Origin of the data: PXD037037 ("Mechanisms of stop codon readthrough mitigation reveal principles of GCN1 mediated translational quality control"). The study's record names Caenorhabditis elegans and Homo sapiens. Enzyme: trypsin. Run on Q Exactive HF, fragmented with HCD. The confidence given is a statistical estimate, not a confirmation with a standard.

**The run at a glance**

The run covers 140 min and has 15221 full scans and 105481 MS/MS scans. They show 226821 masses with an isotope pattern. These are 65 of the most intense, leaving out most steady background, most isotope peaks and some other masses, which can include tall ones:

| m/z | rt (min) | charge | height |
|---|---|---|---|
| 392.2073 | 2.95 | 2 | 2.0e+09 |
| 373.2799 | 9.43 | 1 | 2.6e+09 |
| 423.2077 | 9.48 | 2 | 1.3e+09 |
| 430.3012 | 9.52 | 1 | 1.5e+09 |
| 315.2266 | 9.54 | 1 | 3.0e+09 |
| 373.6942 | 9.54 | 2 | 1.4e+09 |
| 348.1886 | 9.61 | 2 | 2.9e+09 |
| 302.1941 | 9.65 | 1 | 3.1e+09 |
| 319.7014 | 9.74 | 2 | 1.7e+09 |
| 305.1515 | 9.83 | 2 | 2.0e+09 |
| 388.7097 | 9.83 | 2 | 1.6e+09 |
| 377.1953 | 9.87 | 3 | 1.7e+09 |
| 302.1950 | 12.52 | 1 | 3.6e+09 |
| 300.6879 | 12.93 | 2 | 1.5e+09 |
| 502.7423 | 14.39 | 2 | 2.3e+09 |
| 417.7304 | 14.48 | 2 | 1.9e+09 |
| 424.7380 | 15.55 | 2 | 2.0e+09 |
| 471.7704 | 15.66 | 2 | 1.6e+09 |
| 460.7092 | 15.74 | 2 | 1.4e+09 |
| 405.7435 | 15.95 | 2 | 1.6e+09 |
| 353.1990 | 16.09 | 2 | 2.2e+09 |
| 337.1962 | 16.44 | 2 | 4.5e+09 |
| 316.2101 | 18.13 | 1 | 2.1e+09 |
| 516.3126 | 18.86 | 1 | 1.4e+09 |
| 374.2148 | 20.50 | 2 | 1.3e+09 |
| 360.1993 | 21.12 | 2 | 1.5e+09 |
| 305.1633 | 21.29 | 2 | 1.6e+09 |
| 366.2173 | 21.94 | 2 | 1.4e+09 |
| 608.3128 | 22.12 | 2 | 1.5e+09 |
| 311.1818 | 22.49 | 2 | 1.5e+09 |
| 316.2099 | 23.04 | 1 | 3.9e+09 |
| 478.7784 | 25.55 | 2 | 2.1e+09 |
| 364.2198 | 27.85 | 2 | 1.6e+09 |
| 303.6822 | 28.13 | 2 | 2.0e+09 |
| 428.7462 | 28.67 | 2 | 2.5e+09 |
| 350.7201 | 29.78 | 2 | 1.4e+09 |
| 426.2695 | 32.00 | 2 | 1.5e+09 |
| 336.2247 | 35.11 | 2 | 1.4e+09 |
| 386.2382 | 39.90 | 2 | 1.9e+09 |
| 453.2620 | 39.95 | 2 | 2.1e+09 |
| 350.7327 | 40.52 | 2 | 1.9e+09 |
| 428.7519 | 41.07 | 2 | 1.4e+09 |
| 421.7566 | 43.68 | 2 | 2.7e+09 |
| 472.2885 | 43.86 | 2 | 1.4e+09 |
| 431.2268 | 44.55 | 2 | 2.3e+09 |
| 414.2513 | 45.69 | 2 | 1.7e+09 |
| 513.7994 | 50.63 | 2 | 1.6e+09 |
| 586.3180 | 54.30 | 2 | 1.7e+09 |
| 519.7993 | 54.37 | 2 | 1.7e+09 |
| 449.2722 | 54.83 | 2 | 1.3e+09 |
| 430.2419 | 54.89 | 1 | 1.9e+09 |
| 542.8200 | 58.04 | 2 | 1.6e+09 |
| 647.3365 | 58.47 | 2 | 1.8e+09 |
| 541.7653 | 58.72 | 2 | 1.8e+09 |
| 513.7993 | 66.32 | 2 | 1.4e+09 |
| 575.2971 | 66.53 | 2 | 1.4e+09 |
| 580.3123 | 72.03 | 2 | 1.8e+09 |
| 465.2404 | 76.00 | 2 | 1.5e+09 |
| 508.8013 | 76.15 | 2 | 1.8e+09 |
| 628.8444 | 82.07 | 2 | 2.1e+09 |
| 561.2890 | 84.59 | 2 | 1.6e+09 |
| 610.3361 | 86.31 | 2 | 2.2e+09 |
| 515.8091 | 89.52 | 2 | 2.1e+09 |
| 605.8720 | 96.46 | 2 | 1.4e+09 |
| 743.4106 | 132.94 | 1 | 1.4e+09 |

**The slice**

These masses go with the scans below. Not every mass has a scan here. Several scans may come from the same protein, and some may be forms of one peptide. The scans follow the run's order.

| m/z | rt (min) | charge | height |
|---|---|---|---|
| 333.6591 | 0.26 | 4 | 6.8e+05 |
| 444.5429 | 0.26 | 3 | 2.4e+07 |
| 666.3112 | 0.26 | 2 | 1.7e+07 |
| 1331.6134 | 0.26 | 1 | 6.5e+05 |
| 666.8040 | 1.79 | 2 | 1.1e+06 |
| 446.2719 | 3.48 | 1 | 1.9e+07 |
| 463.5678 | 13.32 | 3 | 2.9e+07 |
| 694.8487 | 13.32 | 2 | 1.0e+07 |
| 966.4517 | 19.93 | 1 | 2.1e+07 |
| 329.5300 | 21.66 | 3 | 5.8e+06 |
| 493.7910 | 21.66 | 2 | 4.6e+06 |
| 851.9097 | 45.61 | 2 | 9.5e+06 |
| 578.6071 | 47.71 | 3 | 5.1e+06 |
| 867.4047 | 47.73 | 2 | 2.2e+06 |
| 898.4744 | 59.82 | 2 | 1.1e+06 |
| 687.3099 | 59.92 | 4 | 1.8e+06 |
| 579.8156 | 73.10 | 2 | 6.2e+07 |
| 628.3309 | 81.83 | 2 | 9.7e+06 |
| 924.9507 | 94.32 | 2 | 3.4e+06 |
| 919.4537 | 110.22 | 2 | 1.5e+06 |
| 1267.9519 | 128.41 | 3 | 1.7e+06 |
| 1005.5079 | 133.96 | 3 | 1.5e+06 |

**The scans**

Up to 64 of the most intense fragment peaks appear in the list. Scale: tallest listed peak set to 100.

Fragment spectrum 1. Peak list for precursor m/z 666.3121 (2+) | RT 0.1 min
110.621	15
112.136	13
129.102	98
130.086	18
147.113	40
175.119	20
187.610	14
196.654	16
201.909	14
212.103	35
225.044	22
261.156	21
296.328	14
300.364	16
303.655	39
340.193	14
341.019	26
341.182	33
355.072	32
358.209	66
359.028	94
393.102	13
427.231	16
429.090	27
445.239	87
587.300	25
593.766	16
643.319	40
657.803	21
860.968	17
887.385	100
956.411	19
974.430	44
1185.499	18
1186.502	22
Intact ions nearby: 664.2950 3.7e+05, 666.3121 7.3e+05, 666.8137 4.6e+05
Shortlist:
1. KRNEDEDSPNK, probability 99%
Identified fragments:
b7	887.385
y1-H2O	129.102
y4	445.239
y3	358.209
b8	974.430
b5	643.319
y1	147.113
internal-PN	212.103
y3-NH3	341.182
y10-NH3	1186.502
precursor-NH3 2+	657.803
y2	261.156
b8-H2O	956.411
y1-NH3	130.086
b10	1185.499
y4-H2O	427.231

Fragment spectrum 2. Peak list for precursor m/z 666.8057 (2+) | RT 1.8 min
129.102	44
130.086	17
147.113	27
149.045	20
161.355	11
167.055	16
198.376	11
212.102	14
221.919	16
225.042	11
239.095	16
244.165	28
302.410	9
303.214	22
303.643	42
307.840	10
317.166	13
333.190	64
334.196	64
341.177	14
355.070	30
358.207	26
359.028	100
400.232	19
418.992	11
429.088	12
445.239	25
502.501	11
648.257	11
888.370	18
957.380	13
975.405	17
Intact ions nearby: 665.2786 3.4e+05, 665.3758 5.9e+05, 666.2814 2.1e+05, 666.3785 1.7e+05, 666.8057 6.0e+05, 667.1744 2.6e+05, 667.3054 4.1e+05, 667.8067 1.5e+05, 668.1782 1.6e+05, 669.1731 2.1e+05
Against scan 1, this peptide measures about 0.99 Da heavier. The peaks in common include that scan's y1, y3 and y4. Moved by the same mass: scan 1's b7 to 888.370, b8 to 975.405.
Shortlist:
1. KRN(deam)EDEDSPNK, probability 65%
2. KR(cit)NEDEDSPNK, probability 5%
3. none of these, probability 30%
Identified fragments (top candidate):
y1-H2O	129.102
y1	147.113
y3	358.207
y4	445.239
b3	400.232
b7	888.370
b8	975.405
y1-NH3	130.086
y3-NH3	341.177
b8-H2O	957.380

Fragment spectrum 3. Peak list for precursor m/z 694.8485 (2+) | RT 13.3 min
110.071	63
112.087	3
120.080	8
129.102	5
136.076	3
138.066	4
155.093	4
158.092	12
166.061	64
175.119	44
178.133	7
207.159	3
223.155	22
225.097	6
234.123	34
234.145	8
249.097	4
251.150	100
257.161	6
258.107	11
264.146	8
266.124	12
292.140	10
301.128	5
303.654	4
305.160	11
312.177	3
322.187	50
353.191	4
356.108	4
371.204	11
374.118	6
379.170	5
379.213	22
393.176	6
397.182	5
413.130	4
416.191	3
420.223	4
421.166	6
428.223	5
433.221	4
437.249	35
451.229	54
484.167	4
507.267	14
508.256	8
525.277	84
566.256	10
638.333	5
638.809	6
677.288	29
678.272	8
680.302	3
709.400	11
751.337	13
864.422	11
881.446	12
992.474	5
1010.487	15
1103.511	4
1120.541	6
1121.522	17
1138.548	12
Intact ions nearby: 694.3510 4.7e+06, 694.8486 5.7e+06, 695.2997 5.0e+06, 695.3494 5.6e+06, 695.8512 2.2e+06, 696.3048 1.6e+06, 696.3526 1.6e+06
Shortlist:
1. IHQEGDALPGHSK, probability 99%
Identified fragments:
b2	251.150
y5	525.277
immonium H	110.071
b3	379.213
a2	223.155
y11-NH3	1121.522
y10	1010.487
y5-H2O	507.267
b7	751.337
internal-HQ	266.124
y9	881.446
y11	1138.548
internal-QE	258.107
y3	371.204
b8	864.422
y7	709.400
internal-PGH	292.140
b4	508.256
y2	234.145
y11-H2O	1120.541
internal-HS	225.097
y10-H2O	992.474
y1-H2O	129.102
y4	428.223
internal-PGHS	379.170
y3-H2O	353.191
b6	680.302

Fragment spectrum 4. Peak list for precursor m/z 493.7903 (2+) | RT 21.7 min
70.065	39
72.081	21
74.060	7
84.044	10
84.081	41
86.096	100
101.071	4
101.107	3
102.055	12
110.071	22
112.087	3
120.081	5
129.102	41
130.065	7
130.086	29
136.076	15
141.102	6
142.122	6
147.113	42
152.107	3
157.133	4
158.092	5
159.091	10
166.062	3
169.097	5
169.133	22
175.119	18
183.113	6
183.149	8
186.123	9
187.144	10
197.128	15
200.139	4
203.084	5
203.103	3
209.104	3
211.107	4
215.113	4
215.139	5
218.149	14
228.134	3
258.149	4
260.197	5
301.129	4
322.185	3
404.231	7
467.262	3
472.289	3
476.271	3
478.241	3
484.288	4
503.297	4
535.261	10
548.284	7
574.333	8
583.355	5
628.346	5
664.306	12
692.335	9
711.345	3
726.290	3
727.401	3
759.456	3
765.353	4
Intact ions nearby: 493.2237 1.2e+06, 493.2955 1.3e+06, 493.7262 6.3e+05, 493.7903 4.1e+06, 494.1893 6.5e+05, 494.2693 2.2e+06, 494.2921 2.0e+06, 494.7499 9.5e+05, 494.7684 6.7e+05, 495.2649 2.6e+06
Shortlist:
1. LNK(cam)AVWAK, probability 90%
Identified fragments:
immonium L/I	86.096
y1	147.113
y1-H2O	129.102
immonium K-NH3	84.081
y1-NH3	130.086
immonium V	72.081
y2	218.149
immonium W	159.091
y5	574.333
y3	404.231
b5	583.355
b4	484.288
b2-NH3	211.107
y4	503.297
a2	200.139
immonium K	101.107
y6	759.456
b4-NH3	467.262
b2	228.134

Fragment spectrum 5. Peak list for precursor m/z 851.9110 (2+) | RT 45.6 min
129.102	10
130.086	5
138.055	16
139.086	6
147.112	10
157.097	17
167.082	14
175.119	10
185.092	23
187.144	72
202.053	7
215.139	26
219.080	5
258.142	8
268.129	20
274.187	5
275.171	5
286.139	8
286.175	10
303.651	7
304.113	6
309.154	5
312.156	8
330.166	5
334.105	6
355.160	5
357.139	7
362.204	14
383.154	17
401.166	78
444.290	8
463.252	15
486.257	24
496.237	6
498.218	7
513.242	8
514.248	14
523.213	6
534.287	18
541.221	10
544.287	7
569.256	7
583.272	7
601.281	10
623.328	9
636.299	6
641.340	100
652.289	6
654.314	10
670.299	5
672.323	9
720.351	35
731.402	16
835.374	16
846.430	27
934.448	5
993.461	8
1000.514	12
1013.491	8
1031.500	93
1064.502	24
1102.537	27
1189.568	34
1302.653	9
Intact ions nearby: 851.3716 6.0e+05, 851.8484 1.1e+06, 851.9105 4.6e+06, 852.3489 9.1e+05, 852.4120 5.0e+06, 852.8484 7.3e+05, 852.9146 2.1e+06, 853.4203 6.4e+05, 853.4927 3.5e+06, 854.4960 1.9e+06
Shortlist:
1. TSEVIEDEKQFYSK, probability 50%
2. none of these, probability 50%
Identified fragments:
b9	1031.500
y8-NH3 2+	514.248
y1-H2O	129.102
y5-H2O	654.314
y1	147.112
y5	672.323
b9-H2O	1013.491
y4	544.287
y1-NH3	130.086

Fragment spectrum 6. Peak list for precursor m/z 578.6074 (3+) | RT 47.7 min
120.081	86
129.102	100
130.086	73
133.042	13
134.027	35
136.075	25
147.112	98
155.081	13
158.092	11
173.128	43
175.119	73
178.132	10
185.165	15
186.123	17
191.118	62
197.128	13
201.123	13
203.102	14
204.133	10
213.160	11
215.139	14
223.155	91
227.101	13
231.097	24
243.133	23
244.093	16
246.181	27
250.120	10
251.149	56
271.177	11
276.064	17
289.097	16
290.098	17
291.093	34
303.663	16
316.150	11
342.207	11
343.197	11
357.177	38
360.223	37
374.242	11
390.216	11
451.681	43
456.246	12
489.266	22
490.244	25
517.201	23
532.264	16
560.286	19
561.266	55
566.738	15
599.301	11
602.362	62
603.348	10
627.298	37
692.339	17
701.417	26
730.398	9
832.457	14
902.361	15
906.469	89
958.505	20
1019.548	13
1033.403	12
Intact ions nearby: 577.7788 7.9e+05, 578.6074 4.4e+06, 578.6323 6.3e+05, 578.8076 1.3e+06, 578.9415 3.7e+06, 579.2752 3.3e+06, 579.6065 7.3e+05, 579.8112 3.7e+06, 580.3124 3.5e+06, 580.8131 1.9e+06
Shortlist:
1. AFDRHC(cam)N(deam)MVLENVK, probability 98%
Identified fragments:
y1-H2O	129.102
y1	147.112
immonium F	120.081
y1-NH3	130.086
a2	191.118
b7 2+	451.681
internal-LEN	357.177
b5	627.298
y3	360.223
y2	246.181
y6	701.417
b4	490.244
b8 2+	517.201
y4	489.266
b7	902.361
b9 2+	566.738
y7	832.457
immonium C(cam)	133.042
internal-VLEN	456.246
b8	1033.403
y3-NH3	343.197
y6-H2O 2+	342.207
a5	599.301

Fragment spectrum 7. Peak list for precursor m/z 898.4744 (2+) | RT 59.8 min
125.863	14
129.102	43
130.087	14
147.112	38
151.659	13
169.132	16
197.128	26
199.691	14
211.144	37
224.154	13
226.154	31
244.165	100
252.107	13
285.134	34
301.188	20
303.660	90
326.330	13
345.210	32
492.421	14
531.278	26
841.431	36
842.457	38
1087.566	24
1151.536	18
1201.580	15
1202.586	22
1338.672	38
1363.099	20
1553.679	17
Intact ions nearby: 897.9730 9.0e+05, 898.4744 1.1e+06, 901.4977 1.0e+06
Shortlist:
1. IPVFHNGSTPTLGETPK via the M+1 peak, probability 99%
Identified fragments:
y2	244.165
y1-H2O	129.102
y1	147.112
y8	842.457
y13	1338.672
b2	211.144
y16 2+	841.431
internal-FH	285.134
y3	345.210
y2-H2O	226.154
internal-PV	197.128
y5	531.278
y11	1087.566
internal-PV-CO	169.132
y1-NH3	130.087
internal-HN	252.107

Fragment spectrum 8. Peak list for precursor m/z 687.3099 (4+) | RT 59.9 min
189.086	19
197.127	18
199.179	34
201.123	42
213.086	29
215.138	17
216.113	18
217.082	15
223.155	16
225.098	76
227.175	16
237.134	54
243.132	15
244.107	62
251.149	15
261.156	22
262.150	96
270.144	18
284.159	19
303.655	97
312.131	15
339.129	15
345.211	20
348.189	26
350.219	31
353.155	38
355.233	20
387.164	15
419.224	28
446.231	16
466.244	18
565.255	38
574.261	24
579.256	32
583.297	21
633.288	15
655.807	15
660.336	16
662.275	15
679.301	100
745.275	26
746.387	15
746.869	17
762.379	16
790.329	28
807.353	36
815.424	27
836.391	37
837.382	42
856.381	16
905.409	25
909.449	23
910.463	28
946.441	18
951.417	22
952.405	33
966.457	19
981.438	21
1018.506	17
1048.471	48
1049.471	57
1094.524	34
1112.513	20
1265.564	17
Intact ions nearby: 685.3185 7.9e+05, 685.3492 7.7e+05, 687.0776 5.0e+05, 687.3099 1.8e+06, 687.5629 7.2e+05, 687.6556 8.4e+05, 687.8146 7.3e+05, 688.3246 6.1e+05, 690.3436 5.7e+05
Shortlist:
1. SHSYVPM(ox)GHVWLEGDNLQNSTDSR via the M+1 peak, probability 50%
2. SHSYVPM(ox)GHVWLEGDN(deam)LQNSTDSR, probability 35%
Identified fragments (top candidate):
y6	679.301
y2	262.150
b2	225.098
y5	565.255
y7	807.353
y7-NH3	790.329
b5	574.261
b15 2+	856.381
y6-NH3	662.275
b3	312.131

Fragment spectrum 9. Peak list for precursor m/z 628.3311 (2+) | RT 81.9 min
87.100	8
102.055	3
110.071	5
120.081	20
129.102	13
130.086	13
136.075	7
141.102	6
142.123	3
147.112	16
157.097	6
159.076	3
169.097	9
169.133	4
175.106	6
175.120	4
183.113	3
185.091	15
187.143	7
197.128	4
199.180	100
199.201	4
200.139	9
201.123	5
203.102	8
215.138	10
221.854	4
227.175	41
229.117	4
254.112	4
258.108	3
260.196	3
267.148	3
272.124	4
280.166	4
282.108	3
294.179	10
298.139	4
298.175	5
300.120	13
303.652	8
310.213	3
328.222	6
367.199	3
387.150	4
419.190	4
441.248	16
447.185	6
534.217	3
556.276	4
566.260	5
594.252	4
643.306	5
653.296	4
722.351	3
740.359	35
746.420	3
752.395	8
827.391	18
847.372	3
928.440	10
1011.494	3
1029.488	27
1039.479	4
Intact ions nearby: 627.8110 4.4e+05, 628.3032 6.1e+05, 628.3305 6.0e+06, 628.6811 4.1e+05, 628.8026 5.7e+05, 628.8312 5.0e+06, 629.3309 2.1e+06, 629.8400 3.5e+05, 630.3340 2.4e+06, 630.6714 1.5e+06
Shortlist:
1. ILTTSPSDFFK, probability 99%
Identified fragments:
a2	199.180
b2	227.175
y6	740.359
y9	1029.488
immonium F	120.081
y7	827.391
y1	147.112
y3	441.248
internal-SP	185.091
internal-PSD	300.120
y1-NH3	130.086
y1-H2O	129.102
y8	928.440
y2	294.179
internal-LT	215.138
internal-TT	203.102
internal-LT-CO	187.143
internal-PSDF	447.185
internal-SP-CO	157.097
internal-TT-CO	175.106
b3	328.222
y5	643.306
internal-SPS-H2O	254.112
internal-SPS	272.124
internal-LT-H2O	197.128
internal-SPSD	387.150
y4	556.276
internal-PSDFF	594.252
internal-PSD-H2O	282.108
y6-H2O	722.351
b3-H2O	310.213

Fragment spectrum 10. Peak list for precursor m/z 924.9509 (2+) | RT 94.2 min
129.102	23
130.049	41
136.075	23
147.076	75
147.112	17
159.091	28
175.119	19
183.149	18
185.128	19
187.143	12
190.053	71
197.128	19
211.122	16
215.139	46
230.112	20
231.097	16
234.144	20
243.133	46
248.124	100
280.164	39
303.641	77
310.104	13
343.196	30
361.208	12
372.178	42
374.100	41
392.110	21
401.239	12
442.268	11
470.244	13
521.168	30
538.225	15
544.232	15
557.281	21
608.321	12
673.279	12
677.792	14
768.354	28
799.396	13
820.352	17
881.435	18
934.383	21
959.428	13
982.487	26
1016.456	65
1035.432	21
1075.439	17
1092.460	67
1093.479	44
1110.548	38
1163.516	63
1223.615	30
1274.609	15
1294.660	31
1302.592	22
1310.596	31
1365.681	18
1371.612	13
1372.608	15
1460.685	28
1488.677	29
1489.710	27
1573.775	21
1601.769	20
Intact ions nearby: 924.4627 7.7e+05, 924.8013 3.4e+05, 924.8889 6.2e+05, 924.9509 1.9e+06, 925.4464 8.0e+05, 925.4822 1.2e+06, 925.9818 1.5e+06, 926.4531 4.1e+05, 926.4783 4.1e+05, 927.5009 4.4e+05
Shortlist:
1. REEEEFNTGPLSVLTQ, probability 99%
Identified fragments:
y2	248.124
y1	147.076
b9	1092.460
y1-NH3	130.049
y3-H2O	343.196
b13	1488.677
b11	1302.592
b7	934.383
b8	1035.432
a14	1573.775
b14	1601.769
y2-H2O	230.112
b9-NH3	1075.439
b6	820.352
y2-NH3	231.097
b4	544.232
b12-NH3	1372.608
b9-NH3 2+	538.225
b12-H2O	1371.612
b5	673.279
internal-SVLT	401.239
y3	361.208
y4-H2O	442.268

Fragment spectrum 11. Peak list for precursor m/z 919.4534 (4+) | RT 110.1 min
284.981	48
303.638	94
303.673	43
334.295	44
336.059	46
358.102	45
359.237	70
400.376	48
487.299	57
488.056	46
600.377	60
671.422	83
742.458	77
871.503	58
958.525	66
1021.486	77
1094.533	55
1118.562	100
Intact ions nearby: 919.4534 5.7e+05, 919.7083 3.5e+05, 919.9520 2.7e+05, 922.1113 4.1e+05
Shortlist: no confident match

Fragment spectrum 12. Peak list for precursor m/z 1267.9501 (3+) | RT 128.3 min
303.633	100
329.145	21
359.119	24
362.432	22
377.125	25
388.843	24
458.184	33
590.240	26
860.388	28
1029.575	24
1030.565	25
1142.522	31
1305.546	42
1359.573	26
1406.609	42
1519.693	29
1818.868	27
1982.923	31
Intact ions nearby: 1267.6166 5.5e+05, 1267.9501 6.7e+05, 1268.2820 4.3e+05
Shortlist:
1. NEDEDSPNKLYTLVTYVPVTTFKN(deam)LQTVNVDEN via the M+1 peak, probability 35%
2. NEDEDSPNKLYTLVTYVPVTTFKNLQTVNVDEN via the M+2 peak, probability 15%
3. NEDEDSPNKLYTLVTYVPVTTFKNLQ(deam)TVNVDEN via the M+1 peak, probability 10%
4. none of these, probability 40%
Identified fragments (top candidate):
b11	1305.546
b12	1406.609
y4-H2O	458.184
b13	1519.693
y5	590.240
y3	377.125
b3	359.119
internal-NVD	329.145

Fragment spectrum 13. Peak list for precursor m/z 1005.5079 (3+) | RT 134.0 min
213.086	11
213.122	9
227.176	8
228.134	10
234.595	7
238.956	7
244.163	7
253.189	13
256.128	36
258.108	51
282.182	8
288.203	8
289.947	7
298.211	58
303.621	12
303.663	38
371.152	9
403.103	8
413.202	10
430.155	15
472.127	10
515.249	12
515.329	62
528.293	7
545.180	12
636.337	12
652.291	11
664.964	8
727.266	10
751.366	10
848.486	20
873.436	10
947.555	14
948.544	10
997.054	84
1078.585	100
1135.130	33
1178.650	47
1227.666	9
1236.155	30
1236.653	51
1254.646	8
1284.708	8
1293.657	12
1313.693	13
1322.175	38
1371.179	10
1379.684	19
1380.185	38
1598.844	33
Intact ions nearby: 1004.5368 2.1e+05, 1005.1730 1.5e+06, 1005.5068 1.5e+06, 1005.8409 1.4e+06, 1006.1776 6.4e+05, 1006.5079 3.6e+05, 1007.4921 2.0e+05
Shortlist:
1. AAGGDGDDSLYPIAVLIDELRNEDVQLR, probability 90%
Identified fragments:
y18 2+	1078.585
y17 2+	997.054
y4	515.329
y21 2+ 13C	1236.653
y20 2+	1178.650
y23 2+	1322.175
y24 2+ 13C	1380.185
y19 2+	1135.130
y21 2+	1236.155
y24 2+	1379.684
y23-NH3 2+	1313.693
y22 2+	1293.657
y10 2+	636.337
y24-NH3 2+	1371.179
internal-VQ	228.134
y7	873.436
y16 2+	948.544
y21-NH3 2+	1227.666
internal-LI	227.176
y10-NH3	1254.646
internal-PIA	282.182
y2	288.203

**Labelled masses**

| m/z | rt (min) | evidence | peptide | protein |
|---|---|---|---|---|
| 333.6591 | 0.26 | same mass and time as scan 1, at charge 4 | KRNEDEDSPNK | RPL31 |
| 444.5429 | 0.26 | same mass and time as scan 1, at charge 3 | KRNEDEDSPNK | RPL31 |
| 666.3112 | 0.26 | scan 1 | KRNEDEDSPNK | RPL31 |
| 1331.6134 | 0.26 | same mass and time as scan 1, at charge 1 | KRNEDEDSPNK | RPL31 |
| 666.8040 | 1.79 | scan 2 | KRN(deam)EDEDSPNK (uncertain) | RPL31, if the peptide is right |
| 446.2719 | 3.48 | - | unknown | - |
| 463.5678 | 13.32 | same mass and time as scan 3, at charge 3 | IHQEGDALPGHSK | KNOP1 |
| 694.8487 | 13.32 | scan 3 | IHQEGDALPGHSK | KNOP1 |
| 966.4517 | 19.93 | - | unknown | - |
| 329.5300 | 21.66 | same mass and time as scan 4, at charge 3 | LNK(cam)AVWAK | RPL31 |
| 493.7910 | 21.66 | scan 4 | LNK(cam)AVWAK | RPL31 |
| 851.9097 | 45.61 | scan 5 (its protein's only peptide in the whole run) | TSEVIEDEKQFYSK (uncertain) | NTMT1, if the peptide is right (rests on one peptide) |
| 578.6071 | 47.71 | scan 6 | AFDRHC(cam)N(deam)MVLENVK | SNRPD2 (or a close relative) |
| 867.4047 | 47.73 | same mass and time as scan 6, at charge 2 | AFDRHC(cam)N(deam)MVLENVK | SNRPD2 (or a close relative) |
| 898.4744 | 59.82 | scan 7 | IPVFHNGSTPTLGETPK via the M+1 peak | SLC4A7 |
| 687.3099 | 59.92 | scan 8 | SHSYVPM(ox)GHVWLEGDNLQNSTDSR via the M+1 peak (uncertain) | IMMP1L |
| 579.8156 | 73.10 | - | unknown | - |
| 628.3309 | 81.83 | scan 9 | ILTTSPSDFFK | IMMP1L |
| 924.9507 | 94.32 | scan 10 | REEEEFNTGPLSVLTQ | SNRPD2 |
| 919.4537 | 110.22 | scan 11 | unknown | - |
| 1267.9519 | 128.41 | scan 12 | NEDEDSPNKLYTLVTYVPVTTFKN(deam)LQTVNVDEN via the M+1 peak (only a guess) | RPL31, if the peptide is right |
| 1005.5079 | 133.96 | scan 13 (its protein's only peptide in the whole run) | AAGGDGDDSLYPIAVLIDELRNEDVQLR | PPP2R1B (rests on one peptide) |

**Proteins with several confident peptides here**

- Scans 1 and 4: 2 peptides of Large ribosomal subunit protein eL31 (RPL31, P62899, Homo sapiens). These scans cover residues 68-75 and 91-101 of its 125 residues. Scans 2 and 12 may belong here too.
- Scans 6 and 10: 2 peptides of Small nuclear ribonucleoprotein Sm D2 (SNRPD2, P62316, Homo sapiens). These scans cover residues 19-34 and 58-71 of its 118 residues. 1 of the peptides could also come from a close relative.
- Scans 8 and 9: 2 peptides of Mitochondrial inner membrane protease subunit 1 (IMMP1L, Q96LU5, Homo sapiens). These scans cover residues 93-127 of its 166 residues.